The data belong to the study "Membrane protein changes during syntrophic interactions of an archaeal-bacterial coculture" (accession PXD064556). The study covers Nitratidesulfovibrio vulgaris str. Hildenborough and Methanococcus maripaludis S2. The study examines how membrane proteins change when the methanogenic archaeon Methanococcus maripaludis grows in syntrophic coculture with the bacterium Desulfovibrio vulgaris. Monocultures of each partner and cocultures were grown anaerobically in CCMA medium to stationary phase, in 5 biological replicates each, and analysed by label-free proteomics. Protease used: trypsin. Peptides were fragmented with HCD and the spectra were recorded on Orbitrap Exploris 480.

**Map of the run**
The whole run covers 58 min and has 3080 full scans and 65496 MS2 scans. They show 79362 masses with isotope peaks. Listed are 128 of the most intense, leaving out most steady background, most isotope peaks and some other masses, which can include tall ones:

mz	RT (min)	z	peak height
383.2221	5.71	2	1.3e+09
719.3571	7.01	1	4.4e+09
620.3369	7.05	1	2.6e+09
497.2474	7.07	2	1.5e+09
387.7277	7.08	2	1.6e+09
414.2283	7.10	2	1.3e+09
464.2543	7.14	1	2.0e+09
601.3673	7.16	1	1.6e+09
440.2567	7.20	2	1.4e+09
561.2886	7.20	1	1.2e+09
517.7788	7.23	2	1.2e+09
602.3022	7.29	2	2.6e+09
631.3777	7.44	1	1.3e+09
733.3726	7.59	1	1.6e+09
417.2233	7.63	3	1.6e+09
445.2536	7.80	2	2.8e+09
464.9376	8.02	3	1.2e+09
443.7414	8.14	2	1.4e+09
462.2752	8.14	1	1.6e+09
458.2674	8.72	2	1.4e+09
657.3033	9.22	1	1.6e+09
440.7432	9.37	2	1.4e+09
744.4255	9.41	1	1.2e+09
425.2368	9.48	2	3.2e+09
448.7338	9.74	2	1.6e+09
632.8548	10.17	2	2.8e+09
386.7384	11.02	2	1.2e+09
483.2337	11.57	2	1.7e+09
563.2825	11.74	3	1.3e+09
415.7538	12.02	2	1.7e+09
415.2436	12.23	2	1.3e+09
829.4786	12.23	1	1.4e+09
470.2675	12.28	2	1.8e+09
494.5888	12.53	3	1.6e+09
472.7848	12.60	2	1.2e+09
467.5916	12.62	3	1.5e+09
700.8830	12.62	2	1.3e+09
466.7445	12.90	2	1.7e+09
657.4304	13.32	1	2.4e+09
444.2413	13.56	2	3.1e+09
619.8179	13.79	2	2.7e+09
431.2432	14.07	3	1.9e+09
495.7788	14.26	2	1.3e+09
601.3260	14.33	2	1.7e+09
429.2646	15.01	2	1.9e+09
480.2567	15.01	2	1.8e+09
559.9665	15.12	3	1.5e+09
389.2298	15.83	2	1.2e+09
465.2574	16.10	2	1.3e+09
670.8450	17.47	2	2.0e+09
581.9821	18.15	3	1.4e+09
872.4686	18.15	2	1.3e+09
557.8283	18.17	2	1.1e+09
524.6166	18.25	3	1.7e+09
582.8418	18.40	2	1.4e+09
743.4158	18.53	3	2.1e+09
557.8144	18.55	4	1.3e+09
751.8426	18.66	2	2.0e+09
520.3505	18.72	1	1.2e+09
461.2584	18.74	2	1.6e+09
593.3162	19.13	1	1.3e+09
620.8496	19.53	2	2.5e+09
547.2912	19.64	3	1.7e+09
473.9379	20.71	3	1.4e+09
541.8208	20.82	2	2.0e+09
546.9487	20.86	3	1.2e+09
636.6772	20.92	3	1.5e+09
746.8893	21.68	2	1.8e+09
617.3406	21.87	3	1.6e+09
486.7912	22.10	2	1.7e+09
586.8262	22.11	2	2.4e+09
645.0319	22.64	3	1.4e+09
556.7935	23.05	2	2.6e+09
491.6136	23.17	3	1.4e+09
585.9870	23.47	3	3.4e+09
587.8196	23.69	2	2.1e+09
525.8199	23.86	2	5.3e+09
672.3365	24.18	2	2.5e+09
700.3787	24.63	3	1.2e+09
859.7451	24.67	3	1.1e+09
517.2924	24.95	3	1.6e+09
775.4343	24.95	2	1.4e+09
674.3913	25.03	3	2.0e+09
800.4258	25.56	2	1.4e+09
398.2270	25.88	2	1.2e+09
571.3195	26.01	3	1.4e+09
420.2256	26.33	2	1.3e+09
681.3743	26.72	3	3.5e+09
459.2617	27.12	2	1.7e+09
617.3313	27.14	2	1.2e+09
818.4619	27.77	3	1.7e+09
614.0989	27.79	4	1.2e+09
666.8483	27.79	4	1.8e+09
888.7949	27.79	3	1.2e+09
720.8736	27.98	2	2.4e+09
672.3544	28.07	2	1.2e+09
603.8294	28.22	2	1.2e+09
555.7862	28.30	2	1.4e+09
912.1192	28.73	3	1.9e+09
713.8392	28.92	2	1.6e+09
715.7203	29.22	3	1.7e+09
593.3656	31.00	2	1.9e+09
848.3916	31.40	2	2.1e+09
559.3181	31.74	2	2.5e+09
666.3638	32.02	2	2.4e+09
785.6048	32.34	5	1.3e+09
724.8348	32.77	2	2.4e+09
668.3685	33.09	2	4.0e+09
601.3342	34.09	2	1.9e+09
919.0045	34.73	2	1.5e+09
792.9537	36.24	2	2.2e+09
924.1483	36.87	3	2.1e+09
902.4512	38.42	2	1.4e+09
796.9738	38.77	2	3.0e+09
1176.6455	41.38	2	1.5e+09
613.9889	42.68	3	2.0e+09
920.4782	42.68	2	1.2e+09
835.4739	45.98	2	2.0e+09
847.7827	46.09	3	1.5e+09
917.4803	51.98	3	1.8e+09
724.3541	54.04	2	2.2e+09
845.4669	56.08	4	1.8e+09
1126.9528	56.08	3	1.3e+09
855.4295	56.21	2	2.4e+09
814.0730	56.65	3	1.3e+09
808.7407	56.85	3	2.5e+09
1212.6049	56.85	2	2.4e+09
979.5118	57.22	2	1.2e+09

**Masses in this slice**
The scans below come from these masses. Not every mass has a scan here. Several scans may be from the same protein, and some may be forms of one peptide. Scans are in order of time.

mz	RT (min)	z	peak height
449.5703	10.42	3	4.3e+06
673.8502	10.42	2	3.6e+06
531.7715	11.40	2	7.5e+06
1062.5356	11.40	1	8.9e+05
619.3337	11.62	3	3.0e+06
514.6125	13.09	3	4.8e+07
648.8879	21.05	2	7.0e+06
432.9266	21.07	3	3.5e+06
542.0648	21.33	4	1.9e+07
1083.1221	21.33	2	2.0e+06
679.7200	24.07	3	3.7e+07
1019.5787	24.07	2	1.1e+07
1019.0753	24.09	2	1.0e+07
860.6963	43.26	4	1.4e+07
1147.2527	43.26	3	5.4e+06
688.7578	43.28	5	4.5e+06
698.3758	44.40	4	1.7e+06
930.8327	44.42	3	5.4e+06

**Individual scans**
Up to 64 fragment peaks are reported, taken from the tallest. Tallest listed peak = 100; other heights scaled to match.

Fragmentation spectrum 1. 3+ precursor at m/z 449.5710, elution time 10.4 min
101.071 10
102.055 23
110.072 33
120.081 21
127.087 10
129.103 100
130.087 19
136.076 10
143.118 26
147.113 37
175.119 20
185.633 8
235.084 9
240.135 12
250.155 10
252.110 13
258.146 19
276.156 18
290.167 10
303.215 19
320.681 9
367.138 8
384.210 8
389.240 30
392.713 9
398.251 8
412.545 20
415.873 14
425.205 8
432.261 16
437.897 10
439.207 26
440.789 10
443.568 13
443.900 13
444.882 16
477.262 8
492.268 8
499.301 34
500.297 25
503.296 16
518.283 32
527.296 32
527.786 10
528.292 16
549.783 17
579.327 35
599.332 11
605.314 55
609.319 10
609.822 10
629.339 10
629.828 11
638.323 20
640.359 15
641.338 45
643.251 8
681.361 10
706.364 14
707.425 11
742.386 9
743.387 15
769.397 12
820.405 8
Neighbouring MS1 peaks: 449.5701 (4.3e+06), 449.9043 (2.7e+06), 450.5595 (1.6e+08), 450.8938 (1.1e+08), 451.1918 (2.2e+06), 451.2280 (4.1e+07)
Peaks accounted for: 147.11 [y1 +K], 276.16 [y2 +E], 389.24 [y3 +L], 518.28 [y4 +E], 605.31 [y5 +S], 706.36 [y6 +T], 820.41 [y7 +N], 609.82 [y10++ +RIE], 398.25 [b4], 527.30 [b5 +E], 641.34 [b6 +N], 742.39 [b7 +T], 129.10 [y1-H2O], 130.09 [y1-NH3], 258.15 [y2-H2O], 101.07 [a2], 499.30 [a5], 443.57 [precursor-H2O+++], 102.06 [immonium E], 443.90 [precursor-H2O+++ isotope]
Interpretation: AGRIENTSELEK
Est. probability: 99%
Protein: 2,3-bisphosphoglycerate-independent phosphoglycerate mutase (apgM, Q6LXB3)
Likely interfering peptide: NHDFEKFEKR/3 at m/z 450.56, with 175.12 [y1], 252.11 [b2], 303.22 [y2], 367.14 [b3], 579.33 [y4], 643.25 [b5], 707.43 [y5]

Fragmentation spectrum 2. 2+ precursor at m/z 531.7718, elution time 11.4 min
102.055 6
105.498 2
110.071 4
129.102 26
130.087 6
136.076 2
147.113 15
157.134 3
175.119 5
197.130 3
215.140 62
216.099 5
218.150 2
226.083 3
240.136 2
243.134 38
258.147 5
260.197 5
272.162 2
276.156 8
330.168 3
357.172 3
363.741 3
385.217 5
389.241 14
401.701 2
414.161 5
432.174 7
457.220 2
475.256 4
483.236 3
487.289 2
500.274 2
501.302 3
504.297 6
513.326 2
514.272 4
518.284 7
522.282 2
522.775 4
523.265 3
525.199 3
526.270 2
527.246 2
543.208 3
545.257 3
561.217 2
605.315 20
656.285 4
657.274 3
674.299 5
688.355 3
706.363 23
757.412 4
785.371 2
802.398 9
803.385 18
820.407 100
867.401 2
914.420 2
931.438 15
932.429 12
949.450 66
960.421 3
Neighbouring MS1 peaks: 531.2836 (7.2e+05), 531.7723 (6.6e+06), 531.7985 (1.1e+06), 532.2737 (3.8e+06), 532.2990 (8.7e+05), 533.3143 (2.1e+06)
Against scan 1, this peptide measures about 284.16 Da lighter. Shared peaks include that scan's y1, y2, y3, y4, y5, y6 and y7. Moved by the same mass: that scan's b5 to 243.13 (b2 here).
Peaks accounted for: 147.11 [y1 +K], 276.16 [y2 +E], 389.24 [y3 +L], 518.28 [y4 +E], 605.32 [y5 +S], 706.36 [y6 +T], 820.41 [y7 +N], 949.45 [y8 +E], 243.13 [b2 +IE], 545.26 [b5 +NTS], 674.30 [b6 +E], 129.10 [y1-H2O], 130.09 [y1-NH3], 258.15 [y2-H2O], 500.27 [y4-H2O], 688.36 [y6-H2O], 802.40 [y7-H2O], 803.39 [y7-NH3], 401.70 [y7-H2O++], 931.44 [y8-H2O], 932.43 [y8-NH3], 527.25 [b5-H2O], 656.29 [b6-H2O], 657.27 [b6-NH3], 215.14 [a2], 216.10 [internal-NT], 330.17 [internal-SEL], 432.17 [internal-ENTS], 102.06 [immonium E]
Interpretation: IENTSELEK
Est. probability: 99%
Protein: 2,3-bisphosphoglycerate-independent phosphoglycerate mutase (apgM, Q6LXB3)

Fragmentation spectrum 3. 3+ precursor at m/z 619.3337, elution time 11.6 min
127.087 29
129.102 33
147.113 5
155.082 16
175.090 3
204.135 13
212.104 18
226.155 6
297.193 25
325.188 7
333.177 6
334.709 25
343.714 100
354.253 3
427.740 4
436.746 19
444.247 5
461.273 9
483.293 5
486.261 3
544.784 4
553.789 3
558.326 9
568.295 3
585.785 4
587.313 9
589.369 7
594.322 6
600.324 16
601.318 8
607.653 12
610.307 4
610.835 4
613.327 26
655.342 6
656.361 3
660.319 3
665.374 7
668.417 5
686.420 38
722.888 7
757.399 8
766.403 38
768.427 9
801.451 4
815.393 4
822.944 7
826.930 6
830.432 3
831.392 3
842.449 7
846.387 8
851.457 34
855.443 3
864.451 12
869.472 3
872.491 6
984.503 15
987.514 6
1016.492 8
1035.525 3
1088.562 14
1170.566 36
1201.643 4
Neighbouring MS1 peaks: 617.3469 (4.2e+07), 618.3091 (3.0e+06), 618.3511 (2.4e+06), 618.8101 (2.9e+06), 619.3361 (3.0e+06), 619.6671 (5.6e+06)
Peaks accounted for: 147.11 [y1 +K], 204.14 [y2 +G], 333.18 [y3 +E], 461.27 [y4 +K], 589.37 [y5 +K], 686.42 [y6 +P], 343.71 [y6++], 801.45 [y7 +D], 872.49 [y8 +A], 436.75 [y8++], 987.51 [y9 +D], 1088.56 [y10 +T], 544.78 [y10++], 1201.64 [y11 +I], 665.37 [y12++ +K], 722.89 [y13++ +D], 766.40 [y14++ +S], 822.94 [y15++ +L], 851.46 [y16++ +G], 600.32 [y17+++ +P], 155.08 [b2 +GP], 212.10 [b3 +G], 325.19 [b4 +L], 655.34 [b7 +SDK], 768.43 [b8 +I], 869.47 [b9 +T], 984.50 [b10 +D], 1170.57 [b12 +AD], 585.79 [b12++], 826.93 [b16++], 855.44 [b17++ +G], 129.10 [y1-H2O], 444.25 [y4-NH3], 668.42 [y6-H2O], 334.71 [y6-H2O++], 427.74 [y8-H2O++], 757.40 [y14-H2O++], 842.45 [y16-H2O++], 127.09 [a2], 297.19 [a4], 613.33 [precursor-H2O+++], 226.16 [internal-PK], 354.25 [internal-PKK], 483.29 [internal-PKKE]
Interpretation: GPGLSDKITDADPKKEGK
Est. probability: 99%
Protein: 2,3-bisphosphoglycerate-independent phosphoglycerate mutase (apgM, Q6LXB3)

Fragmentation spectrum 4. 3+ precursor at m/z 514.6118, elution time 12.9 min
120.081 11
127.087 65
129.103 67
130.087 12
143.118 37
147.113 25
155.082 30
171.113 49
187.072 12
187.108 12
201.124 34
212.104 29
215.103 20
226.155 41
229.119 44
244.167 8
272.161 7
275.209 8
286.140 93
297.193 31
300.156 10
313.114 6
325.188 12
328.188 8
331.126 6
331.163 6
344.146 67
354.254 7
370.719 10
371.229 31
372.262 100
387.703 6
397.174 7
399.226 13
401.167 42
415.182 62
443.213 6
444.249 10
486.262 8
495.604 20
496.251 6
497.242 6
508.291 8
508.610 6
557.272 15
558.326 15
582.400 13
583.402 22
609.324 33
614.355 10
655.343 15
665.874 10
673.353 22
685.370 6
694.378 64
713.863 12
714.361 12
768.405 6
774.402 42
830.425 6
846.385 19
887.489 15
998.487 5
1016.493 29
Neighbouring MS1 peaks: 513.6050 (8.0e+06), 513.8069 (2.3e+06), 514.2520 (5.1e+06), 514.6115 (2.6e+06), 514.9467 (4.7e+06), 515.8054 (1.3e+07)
Against scan 3, this peptide measures about 314.17 Da lighter. Recurring here: scan 3's b2, b3, b4, b7 and y1. Moved by the same mass: scan 3's y5 to 275.21 (y2 here), y6 to 372.26 (y3 here), y8 to 558.33 (y5 here), y9 to 673.35 (y6 here), y10 to 774.40 (y7 here).
Peaks accounted for: 147.11 [y1 +K], 275.21 [y2 +K], 372.26 [y3 +P], 558.33 [y5 +AD], 673.35 [y6 +D], 774.40 [y7 +T], 387.70 [y7++], 887.49 [y8 +I], 444.25 [y8++], 508.29 [y9++ +K], 609.32 [y11++ +SD], 694.38 [y13++ +GL], 495.60 [y14+++ +P], 155.08 [b2 +GP], 212.10 [b3 +G], 325.19 [b4 +L], 655.34 [b7 +SDK], 129.10 [y1-H2O], 130.09 [y1-NH3], 354.25 [y3-H2O], 685.37 [y13-H2O++], 127.09 [a2], 297.19 [a4], 508.61 [precursor-H2O+++], 331.16 [internal-SDK]
Interpretation: GPGLSDKITDADPKK
Est. probability: 99%
Protein: 2,3-bisphosphoglycerate-independent phosphoglycerate mutase (apgM, Q6LXB3)

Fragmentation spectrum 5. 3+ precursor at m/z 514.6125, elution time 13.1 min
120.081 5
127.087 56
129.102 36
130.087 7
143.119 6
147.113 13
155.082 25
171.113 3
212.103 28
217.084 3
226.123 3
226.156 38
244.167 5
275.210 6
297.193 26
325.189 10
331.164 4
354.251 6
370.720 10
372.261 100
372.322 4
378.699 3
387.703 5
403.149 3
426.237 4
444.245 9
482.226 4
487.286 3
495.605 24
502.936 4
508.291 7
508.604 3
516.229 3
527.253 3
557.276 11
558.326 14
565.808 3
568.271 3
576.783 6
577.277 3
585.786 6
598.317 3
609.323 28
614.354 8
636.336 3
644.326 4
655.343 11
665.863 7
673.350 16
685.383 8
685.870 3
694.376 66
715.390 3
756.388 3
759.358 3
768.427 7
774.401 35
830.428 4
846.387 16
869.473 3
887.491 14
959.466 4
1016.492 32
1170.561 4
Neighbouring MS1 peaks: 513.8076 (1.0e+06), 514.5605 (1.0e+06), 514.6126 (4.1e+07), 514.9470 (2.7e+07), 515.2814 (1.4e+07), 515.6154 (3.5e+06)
The same precursor as scan 4 and at about the same time. Shared peaks include that scan's y7, y7++, y8, y8++, y9++, y11++, y13++ and y14+++.
Peaks accounted for: 147.11 [y1 +K], 275.21 [y2 +K], 372.26 [y3 +P], 487.29 [y4 +D], 558.33 [y5 +A], 673.35 [y6 +D], 774.40 [y7 +T], 387.70 [y7++], 887.49 [y8 +I], 444.25 [y8++], 508.29 [y9++ +K], 565.81 [y10++ +D], 609.32 [y11++ +S], 665.86 [y12++ +L], 694.38 [y13++ +G], 495.61 [y14+++ +P], 155.08 [b2 +GP], 212.10 [b3 +G], 325.19 [b4 +L], 527.25 [b6 +SD], 655.34 [b7 +K], 768.43 [b8 +I], 869.47 [b9 +T], 1170.56 [b12 +DAD], 585.79 [b12++], 129.10 [y1-H2O], 130.09 [y1-NH3], 354.25 [y3-H2O], 756.39 [y7-H2O], 378.70 [y7-H2O++], 685.87 [y13-NH3++], 426.24 [b9-H2O++], 576.78 [b12-H2O++], 577.28 [b12-NH3++], 127.09 [a2], 297.19 [a4], 508.60 [precursor-H2O+++], 143.12 [internal-GL-CO], 171.11 [internal-GL], 217.08 [internal-TD], 226.16 [internal-PK], 331.16 [internal-SDK], 403.15 [internal-TDAD], 598.32 [internal-PGLSDK]
Interpretation: GPGLSDKITDADPKK
Est. probability: 99%
Protein: 2,3-bisphosphoglycerate-independent phosphoglycerate mutase (apgM, Q6LXB3)

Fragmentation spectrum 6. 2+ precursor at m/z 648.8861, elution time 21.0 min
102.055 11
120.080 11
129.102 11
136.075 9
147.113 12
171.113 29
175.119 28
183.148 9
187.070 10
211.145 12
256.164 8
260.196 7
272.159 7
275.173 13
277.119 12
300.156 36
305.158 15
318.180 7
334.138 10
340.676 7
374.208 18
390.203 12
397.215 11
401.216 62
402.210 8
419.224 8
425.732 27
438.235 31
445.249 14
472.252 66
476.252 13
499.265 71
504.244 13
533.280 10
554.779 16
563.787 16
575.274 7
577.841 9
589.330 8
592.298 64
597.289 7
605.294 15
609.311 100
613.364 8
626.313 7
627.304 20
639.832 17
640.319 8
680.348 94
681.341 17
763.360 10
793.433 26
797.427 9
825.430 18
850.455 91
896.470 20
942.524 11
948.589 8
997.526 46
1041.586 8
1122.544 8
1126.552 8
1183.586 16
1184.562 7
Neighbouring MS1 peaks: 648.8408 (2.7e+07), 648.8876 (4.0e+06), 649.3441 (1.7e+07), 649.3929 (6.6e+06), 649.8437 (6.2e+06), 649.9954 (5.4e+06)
Peaks accounted for: 147.11 [y1 +K], 942.52 [y9], 1041.59 [y10 +V], 577.84 [y11++ +L], 613.36 [y12++ +A], 256.16 [b3 +AAL], 948.59 [b10], 129.10 [y1-H2O], 300.16 [y6-NH3++]
Interpretation: AALVLRGPGLSDK
Est. probability: 90%
Protein: 2,3-bisphosphoglycerate-independent phosphoglycerate mutase (apgM, Q6LXB3)

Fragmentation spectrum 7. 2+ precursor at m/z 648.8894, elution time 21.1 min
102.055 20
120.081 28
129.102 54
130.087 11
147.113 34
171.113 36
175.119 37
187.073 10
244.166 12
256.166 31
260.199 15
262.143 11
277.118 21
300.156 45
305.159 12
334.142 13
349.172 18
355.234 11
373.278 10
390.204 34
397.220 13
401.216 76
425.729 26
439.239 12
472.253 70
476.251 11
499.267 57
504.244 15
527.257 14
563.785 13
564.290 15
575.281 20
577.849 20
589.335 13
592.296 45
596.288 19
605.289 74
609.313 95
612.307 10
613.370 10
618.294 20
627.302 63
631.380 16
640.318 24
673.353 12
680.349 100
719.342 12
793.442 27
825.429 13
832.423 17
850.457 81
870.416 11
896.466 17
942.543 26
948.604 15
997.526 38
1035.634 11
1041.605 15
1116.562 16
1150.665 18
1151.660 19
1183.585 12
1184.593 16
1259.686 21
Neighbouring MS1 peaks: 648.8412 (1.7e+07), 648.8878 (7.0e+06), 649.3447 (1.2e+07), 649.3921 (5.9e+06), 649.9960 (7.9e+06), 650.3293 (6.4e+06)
Same precursor as scan 6 and at about the same time. Shared peaks include scan 6's b3, b10, y1, y9, y10, y11++ and y12++.
Peaks accounted for: 147.11 [y1 +K], 262.14 [y2 +D], 349.17 [y3 +S], 673.35 [y7], 942.54 [y9 +LR], 1041.61 [y10 +V], 577.85 [y11++ +L], 613.37 [y12++ +A], 256.17 [b3 +AAL], 355.23 [b4 +V], 948.60 [b10], 1035.63 [b11 +S], 1150.67 [b12 +D], 129.10 [y1-H2O], 130.09 [y1-NH3], 300.16 [y6-NH3++], 1151.66 [b12 isotope]
Interpretation: AALVLRGPGLSDK
Est. probability: 99%
Protein: 2,3-bisphosphoglycerate-independent phosphoglycerate mutase (apgM, Q6LXB3)

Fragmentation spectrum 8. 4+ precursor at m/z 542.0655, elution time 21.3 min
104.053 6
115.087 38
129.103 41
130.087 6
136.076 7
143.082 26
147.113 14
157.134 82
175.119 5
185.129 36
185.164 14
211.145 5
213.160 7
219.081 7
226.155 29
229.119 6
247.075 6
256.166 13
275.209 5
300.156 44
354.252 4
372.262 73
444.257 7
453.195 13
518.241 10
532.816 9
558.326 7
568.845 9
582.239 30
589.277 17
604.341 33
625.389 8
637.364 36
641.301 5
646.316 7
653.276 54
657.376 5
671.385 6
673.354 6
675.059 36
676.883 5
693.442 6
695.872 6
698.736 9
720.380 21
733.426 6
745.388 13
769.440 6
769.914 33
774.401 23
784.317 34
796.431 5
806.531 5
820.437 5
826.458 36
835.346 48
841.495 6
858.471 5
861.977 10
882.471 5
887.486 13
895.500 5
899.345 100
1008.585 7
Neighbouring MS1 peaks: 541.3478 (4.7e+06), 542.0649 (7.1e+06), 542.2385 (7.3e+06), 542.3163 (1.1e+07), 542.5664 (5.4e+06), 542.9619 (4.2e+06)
Compared with scan 5, this peptide measures about 623.42 Da heavier. Shared peaks include scan 5's y1, y2, y3, y5, y6, y7 and y8.
Peaks accounted for: 147.11 [y1 +K], 275.21 [y2 +K], 372.26 [y3 +P], 558.33 [y5 +AD], 673.35 [y6 +D], 774.40 [y7 +T], 887.49 [y8 +I], 604.34 [y17+++], 637.36 [y18+++ +V], 675.06 [y19+++ +L], 698.74 [y20+++ +A], 143.08 [b2 +AA], 256.17 [b3 +L], 129.10 [y1-H2O], 130.09 [y1-NH3], 354.25 [y3-H2O], 115.09 [a2]
Interpretation: AALVLRGPGLSDKITDADPKK
Est. probability: 99%
Protein: 2,3-bisphosphoglycerate-independent phosphoglycerate mutase (apgM, Q6LXB3)
Likely interfering peptide: ALDMAEMM(ox)R/2 at m/z 542.24, with 175.12 [y1], 185.13 [b2], 300.16 [b3], 453.20 [y3], 582.24 [y4], 653.28 [y5], 784.32 [y6], 899.35 [y7]

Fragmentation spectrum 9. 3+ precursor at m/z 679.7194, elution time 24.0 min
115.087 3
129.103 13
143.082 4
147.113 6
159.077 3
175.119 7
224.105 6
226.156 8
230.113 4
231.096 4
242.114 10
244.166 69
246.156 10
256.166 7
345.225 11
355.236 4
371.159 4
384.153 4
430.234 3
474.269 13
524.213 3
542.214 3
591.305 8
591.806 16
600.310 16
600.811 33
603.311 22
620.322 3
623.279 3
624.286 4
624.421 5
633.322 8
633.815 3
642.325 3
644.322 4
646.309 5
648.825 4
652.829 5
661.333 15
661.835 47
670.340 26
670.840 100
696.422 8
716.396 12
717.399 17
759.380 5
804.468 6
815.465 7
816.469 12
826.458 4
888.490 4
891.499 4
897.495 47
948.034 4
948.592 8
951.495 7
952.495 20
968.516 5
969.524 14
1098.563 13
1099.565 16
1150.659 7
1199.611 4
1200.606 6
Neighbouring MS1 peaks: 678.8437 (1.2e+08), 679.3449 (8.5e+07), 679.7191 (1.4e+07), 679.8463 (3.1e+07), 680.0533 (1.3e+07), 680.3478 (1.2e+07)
Relative to scan 8, this peptide measures about 128.10 Da lighter. Recurring here: that scan's b2, b3 and y1. Moved by the same mass: that scan's y3 to 244.17 (y2 here), y5 to 430.23 (y4 here), y7 to 646.31 (y6 here), y8 to 759.38 (y7 here).
Peaks accounted for: 147.11 [y1 +K], 244.17 [y2 +P], 430.23 [y4 +AD], 646.31 [y6 +TD], 759.38 [y7 +I], 891.50 [y17++], 948.03 [y18++ +L], 143.08 [b2 +AA], 256.17 [b3 +L], 355.24 [b4 +V], 624.42 [b6 +LR], 948.59 [b10], 1150.66 [b12 +SD], 696.42 [b14++ +KI], 804.47 [b16++ +TD], 897.50 [b18++ +AD], 129.10 [y1-H2O], 226.16 [y2-H2O], 670.34 [y13-NH3++], 888.49 [b18-H2O++], 115.09 [a2]
Interpretation: AALVLRGPGLSDKITDADPK
Est. probability: 99%
Protein: 2,3-bisphosphoglycerate-independent phosphoglycerate mutase (apgM, Q6LXB3)

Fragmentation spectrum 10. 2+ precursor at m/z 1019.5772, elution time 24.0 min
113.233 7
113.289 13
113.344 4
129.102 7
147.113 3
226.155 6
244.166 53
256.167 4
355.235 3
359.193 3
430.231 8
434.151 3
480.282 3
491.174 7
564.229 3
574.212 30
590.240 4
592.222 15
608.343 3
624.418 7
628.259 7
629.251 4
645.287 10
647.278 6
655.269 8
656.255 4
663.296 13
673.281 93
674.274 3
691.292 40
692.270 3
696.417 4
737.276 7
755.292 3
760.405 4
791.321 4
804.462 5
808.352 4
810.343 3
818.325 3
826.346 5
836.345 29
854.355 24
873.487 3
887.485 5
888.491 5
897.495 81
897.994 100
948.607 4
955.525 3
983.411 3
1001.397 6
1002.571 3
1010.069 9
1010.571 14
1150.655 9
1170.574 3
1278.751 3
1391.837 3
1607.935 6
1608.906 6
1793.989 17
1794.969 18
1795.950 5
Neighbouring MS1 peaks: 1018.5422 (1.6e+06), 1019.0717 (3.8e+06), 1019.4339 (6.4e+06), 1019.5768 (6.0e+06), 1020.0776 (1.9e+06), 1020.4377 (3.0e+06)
Peaks accounted for: 147.11 [y1 +K], 244.17 [y2 +P], 359.19 [y3 +D], 430.23 [y4 +A], 887.49 [y8], 256.17 [b3 +AAL], 355.24 [b4 +V], 624.42 [b6 +LR], 948.61 [b10], 1150.66 [b12 +SD], 1278.75 [b13 +K], 1391.84 [b14 +I], 696.42 [b14++], 1607.94 [b16 +TD], 804.46 [b16++], 1793.99 [b18 +AD], 897.50 [b18++], 129.10 [y1-H2O], 226.16 [y2-H2O], 888.49 [b18-H2O++], 1010.07 [precursor-H2O++], 1010.57 [precursor-NH3++], 897.99 [b18++ isotope]
Interpretation: AALVLRGPGLSDKITDADPK selected as M+1
Est. probability: 99%
Protein: 2,3-bisphosphoglycerate-independent phosphoglycerate mutase (apgM, Q6LXB3)

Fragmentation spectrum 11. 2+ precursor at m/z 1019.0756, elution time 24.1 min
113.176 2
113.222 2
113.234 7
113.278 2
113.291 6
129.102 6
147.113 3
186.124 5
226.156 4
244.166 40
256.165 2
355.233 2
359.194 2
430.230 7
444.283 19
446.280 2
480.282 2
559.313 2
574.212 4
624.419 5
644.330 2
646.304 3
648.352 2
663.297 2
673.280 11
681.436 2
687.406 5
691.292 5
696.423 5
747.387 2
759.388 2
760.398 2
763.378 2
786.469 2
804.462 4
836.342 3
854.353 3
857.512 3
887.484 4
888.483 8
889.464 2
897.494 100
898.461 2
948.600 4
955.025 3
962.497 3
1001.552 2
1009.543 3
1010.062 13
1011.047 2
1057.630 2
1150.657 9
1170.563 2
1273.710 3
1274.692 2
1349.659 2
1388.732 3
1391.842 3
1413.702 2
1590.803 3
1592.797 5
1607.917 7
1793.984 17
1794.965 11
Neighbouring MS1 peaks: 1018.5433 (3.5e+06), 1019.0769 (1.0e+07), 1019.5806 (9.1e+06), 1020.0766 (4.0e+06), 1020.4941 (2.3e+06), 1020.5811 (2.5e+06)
The same neutral mass as scan 9, in a different charge state and at about the same time. Recurring here: that scan's b14++, b16++, b18++, y1, y2, y4, y6 and y7.
Peaks accounted for: 147.11 [y1 +K], 244.17 [y2 +P], 359.19 [y3 +D], 430.23 [y4 +A], 646.30 [y6 +TD], 759.39 [y7 +I], 887.48 [y8 +K], 256.17 [b3 +AAL], 355.23 [b4 +V], 624.42 [b6 +LR], 681.44 [b7 +G], 948.60 [b10 +PGL], 1150.66 [b12 +SD], 1391.84 [b14 +KI], 696.42 [b14++], 1607.92 [b16 +TD], 804.46 [b16++], 1793.98 [b18 +AD], 897.49 [b18++], 129.10 [y1-H2O], 226.16 [y2-H2O], 888.48 [b18-H2O++], 1010.06 [precursor-H2O++]
Interpretation: AALVLRGPGLSDKITDADPK
Est. probability: 99%
Protein: 2,3-bisphosphoglycerate-independent phosphoglycerate mutase (apgM, Q6LXB3)

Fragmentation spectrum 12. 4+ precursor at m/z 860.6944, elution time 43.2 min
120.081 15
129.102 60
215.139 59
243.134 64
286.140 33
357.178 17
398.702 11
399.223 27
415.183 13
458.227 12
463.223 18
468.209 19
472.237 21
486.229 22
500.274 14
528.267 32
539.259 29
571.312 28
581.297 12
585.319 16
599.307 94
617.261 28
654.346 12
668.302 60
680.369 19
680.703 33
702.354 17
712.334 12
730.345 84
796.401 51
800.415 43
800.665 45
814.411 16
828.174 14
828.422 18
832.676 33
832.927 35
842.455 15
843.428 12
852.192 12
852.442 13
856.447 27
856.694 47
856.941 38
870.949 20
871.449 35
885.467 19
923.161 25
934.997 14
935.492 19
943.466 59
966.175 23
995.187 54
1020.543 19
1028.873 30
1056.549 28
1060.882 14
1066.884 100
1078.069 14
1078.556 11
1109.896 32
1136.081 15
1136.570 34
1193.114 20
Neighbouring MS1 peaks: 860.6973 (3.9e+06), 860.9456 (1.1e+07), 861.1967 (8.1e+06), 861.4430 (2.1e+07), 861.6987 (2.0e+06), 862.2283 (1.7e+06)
Peaks accounted for: 539.26 [y5], 668.30 [y6 +E], 796.40 [y7 +K], 398.70 [y7++], 943.47 [y8 +F], 472.24 [y8++], 1056.55 [y9 +I], 585.32 [y10++ +I], 814.41 [y14++], 870.95 [y15++ +I], 935.00 [y16++ +K], 680.37 [y18+++ +GL], 243.13 [b2 +IE], 357.18 [b3 +N], 458.23 [b4 +T], 1136.08 [b20++], 215.14 [a2], 856.45 [precursor-NH3++++], 286.14 [internal-LDG], 399.22 [internal-LDGL], 415.18 [internal-ELDG], 500.27 [internal-ELEK], 120.08 [immonium F], 680.70 [y18+++ isotope], 856.69 [precursor-NH3++++ isotope], 856.94 [precursor-NH3++++ 2nd isotope], 871.45 [y15++ isotope], 935.49 [y16++ isotope]
Interpretation: IENTSELEKELDGLKIDDVEIIFKESGGYR
Est. probability: 90%
Protein: 2,3-bisphosphoglycerate-independent phosphoglycerate mutase (apgM, Q6LXB3)

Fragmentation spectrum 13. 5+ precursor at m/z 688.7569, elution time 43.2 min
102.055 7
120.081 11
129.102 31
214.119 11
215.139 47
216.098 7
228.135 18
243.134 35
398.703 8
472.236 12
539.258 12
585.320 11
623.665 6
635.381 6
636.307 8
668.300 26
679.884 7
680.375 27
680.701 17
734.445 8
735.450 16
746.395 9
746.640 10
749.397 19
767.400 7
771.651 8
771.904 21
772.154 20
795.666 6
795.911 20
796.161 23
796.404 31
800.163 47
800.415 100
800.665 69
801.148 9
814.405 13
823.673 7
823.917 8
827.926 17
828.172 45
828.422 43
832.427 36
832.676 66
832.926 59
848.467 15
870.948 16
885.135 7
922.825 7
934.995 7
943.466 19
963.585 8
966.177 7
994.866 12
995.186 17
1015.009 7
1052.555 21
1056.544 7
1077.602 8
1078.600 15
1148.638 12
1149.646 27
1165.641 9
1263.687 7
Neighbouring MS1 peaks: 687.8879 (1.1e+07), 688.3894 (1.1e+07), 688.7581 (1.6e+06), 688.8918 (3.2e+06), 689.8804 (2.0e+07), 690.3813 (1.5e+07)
The same neutral mass as scan 12, at another charge and at about the same time. Shared peaks include scan 12's y7++, y8, y8++, y9, y10++, y14++, y15++ and y16++.
Peaks accounted for: 539.26 [y5], 668.30 [y6 +E], 796.40 [y7 +K], 398.70 [y7++], 943.47 [y8 +F], 472.24 [y8++], 1056.54 [y9 +I], 585.32 [y10++ +I], 814.41 [y14++], 870.95 [y15++ +I], 935.00 [y16++ +K], 623.67 [y16+++], 885.14 [y23+++], 922.83 [y24+++ +L], 243.13 [b2 +IE], 215.14 [a2], 102.06 [immonium E], 120.08 [immonium F]
Interpretation: IENTSELEKELDGLKIDDVEIIFKESGGYR
Est. probability: 90%
Protein: 2,3-bisphosphoglycerate-independent phosphoglycerate mutase (apgM, Q6LXB3)

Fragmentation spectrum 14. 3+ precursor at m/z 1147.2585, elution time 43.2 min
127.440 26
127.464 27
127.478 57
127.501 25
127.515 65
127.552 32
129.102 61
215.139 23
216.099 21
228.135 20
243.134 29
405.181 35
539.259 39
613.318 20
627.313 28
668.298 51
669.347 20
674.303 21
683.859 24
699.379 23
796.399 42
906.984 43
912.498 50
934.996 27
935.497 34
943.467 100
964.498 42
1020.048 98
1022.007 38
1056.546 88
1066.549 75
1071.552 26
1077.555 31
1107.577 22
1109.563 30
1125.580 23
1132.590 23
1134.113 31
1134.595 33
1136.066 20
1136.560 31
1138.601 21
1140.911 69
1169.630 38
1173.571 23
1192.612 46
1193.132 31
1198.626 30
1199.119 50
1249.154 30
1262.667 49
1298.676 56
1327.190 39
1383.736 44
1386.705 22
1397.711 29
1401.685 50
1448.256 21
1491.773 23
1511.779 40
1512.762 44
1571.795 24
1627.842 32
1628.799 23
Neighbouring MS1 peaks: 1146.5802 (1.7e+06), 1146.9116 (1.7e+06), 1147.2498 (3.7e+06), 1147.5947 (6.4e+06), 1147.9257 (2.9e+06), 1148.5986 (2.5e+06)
The same neutral mass as scan 12, in a different charge state and at about the same time. Recurring here: scan 12's b2, b20++, y5, y6, y7, y8, y9 and y16++.
Peaks accounted for: 539.26 [y5], 668.30 [y6 +E], 796.40 [y7 +K], 943.47 [y8 +F], 1056.55 [y9 +I], 1169.63 [y10 +I], 1298.68 [y11 +E], 699.38 [y12++ +V], 1512.76 [y13 +D], 935.00 [y16++ +KID], 1020.05 [y18++ +GL], 1077.56 [y19++ +D], 1134.11 [y20++ +L], 1198.63 [y21++ +E], 1262.67 [y22++ +K], 1327.19 [y23++ +E], 1383.74 [y24++ +L], 1448.26 [y25++ +E], 1491.77 [y26++ +S], 1066.55 [y28+++ +NT], 1109.56 [y29+++ +E], 243.13 [b2 +IE], 674.30 [b6], 1173.57 [b10], 1401.69 [b12 +LD], 1571.80 [b14 +GL], 906.98 [b16++ +KI], 964.50 [b17++ +D], 1022.01 [b18++ +D], 1071.55 [b19++ +V], 1136.07 [b20++ +E], 1192.61 [b21++ +I], 1249.15 [b22++ +I], 1125.58 [y20-NH3++], 215.14 [a2], 216.10 [internal-NT], 935.50 [y16++ isotope], 1136.56 [b20++ isotope], 1199.12 [y21++ isotope]
Interpretation: IENTSELEKELDGLKIDDVEIIFKESGGYR
Est. probability: 99%
Protein: 2,3-bisphosphoglycerate-independent phosphoglycerate mutase (apgM, Q6LXB3)

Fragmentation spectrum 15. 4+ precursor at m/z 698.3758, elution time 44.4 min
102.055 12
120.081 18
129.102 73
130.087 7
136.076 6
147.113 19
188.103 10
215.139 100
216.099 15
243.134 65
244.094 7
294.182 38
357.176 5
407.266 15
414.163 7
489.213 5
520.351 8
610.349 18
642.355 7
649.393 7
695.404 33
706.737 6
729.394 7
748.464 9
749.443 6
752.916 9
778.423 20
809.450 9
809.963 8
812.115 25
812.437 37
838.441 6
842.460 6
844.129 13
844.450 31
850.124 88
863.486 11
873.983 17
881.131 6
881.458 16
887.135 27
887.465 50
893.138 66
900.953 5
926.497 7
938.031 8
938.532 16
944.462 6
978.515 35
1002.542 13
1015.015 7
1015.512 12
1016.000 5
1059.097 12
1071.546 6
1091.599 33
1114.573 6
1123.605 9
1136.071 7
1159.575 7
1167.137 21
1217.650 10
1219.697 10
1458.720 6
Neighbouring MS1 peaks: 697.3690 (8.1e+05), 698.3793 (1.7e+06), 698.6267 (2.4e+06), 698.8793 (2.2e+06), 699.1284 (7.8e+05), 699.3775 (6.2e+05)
Against scan 13, this peptide measures about 649.27 Da lighter. Recurring here: scan 13's b2. Shifted by that mass, divided by the ion's charge: that scan's y9 to 407.27 (y3 here), y16++ to 610.35 (y10++ here).
Peaks accounted for: 147.11 [y1 +K], 294.18 [y2 +F], 407.27 [y3 +I], 520.35 [y4 +I], 649.39 [y5 +E], 748.46 [y6 +V], 863.49 [y7 +D], 978.52 [y8 +D], 1091.60 [y9 +I], 1219.70 [y10 +K], 610.35 [y10++], 695.40 [y12++ +GL], 752.92 [y13++ +D], 809.45 [y14++ +L], 873.98 [y15++ +E], 938.03 [y16++ +K], 1002.54 [y17++ +E], 1059.10 [y18++ +L], 1123.61 [y19++ +E], 1167.14 [y20++ +S], 778.42 [y20+++], 1217.65 [y21++ +T], 812.12 [y21+++], 850.12 [y22+++ +N], 893.14 [y23+++ +E], 243.13 [b2 +IE], 357.18 [b3 +N], 1458.72 [b13], 1071.55 [b19++], 1136.07 [b20++ +E], 129.10 [y1-H2O], 130.09 [y1-NH3], 215.14 [a2], 188.10 [internal-NT-CO], 216.10 [internal-NT], 244.09 [internal-EN], 102.06 [immonium E], 120.08 [immonium F], 938.53 [y16++ isotope]
Interpretation: IENTSELEKELDGLKIDDVEIIFK
Est. probability: 99%
Protein: 2,3-bisphosphoglycerate-independent phosphoglycerate mutase (apgM, Q6LXB3)

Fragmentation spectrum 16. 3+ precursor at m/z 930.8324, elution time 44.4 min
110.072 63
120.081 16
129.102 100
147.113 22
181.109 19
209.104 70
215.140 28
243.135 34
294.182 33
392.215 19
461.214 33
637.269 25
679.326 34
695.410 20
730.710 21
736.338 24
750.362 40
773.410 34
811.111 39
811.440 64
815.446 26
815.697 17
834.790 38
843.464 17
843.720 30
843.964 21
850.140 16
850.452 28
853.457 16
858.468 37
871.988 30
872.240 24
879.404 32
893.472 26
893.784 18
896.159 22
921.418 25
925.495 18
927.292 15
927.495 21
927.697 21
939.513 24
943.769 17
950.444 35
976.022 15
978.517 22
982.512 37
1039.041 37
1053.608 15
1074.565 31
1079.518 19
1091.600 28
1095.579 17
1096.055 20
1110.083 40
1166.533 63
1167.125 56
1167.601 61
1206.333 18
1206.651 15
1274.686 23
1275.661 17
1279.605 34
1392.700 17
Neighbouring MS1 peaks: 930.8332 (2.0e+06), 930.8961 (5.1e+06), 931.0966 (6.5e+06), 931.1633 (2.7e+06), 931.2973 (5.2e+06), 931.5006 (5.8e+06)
The same neutral mass as scan 15, at another charge and at about the same time. The peaks in common include that scan's b2, y1, y2, y8, y9, y12++ and y20++.
Peaks accounted for: 147.11 [y1 +K], 294.18 [y2 +F], 978.52 [y8], 1091.60 [y9 +I], 695.41 [y12++ +GLK], 1167.13 [y20++], 1274.69 [y22++ +NT], 243.14 [b2 +IE], 850.45 [b15++], 129.10 [y1-H2O], 1074.57 [y9-NH3], 215.14 [a2], 120.08 [immonium F]
Interpretation: IENTSELEKELDGLKIDDVEIIFK
Est. probability: 90%
Protein: 2,3-bisphosphoglycerate-independent phosphoglycerate mutase (apgM, Q6LXB3)

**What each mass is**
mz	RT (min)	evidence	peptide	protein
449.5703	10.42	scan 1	AGRIENTSELEK	apgM
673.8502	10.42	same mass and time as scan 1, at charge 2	AGRIENTSELEK	apgM
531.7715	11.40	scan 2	IENTSELEK	apgM
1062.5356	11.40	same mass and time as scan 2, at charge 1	IENTSELEK	apgM
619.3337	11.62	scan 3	GPGLSDKITDADPKKEGK	apgM
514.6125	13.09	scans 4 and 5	GPGLSDKITDADPKK	apgM
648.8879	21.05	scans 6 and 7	AALVLRGPGLSDK	apgM
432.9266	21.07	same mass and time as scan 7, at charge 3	AALVLRGPGLSDK	apgM
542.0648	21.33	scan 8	AALVLRGPGLSDKITDADPKK	apgM
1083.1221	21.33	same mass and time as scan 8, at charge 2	AALVLRGPGLSDKITDADPKK	apgM
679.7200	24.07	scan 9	AALVLRGPGLSDKITDADPK	apgM
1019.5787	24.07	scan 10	AALVLRGPGLSDKITDADPK selected as M+1	apgM
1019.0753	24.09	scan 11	AALVLRGPGLSDKITDADPK	apgM
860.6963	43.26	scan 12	IENTSELEKELDGLKIDDVEIIFKESGGYR	apgM
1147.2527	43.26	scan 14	IENTSELEKELDGLKIDDVEIIFKESGGYR	apgM
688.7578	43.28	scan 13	IENTSELEKELDGLKIDDVEIIFKESGGYR	apgM
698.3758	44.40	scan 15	IENTSELEKELDGLKIDDVEIIFK	apgM
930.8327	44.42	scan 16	IENTSELEKELDGLKIDDVEIIFK	apgM

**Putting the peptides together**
- Scans 1, 2, 3, 4, 5, 6, 7, 8, 9, 10, 11, 12, 13, 14, 15 and 16: 9 peptides of 2,3-bisphosphoglycerate-independent phosphoglycerate mutase (apgM, Q6LXB3). These scans cover residues 110-166 of its 406 residues.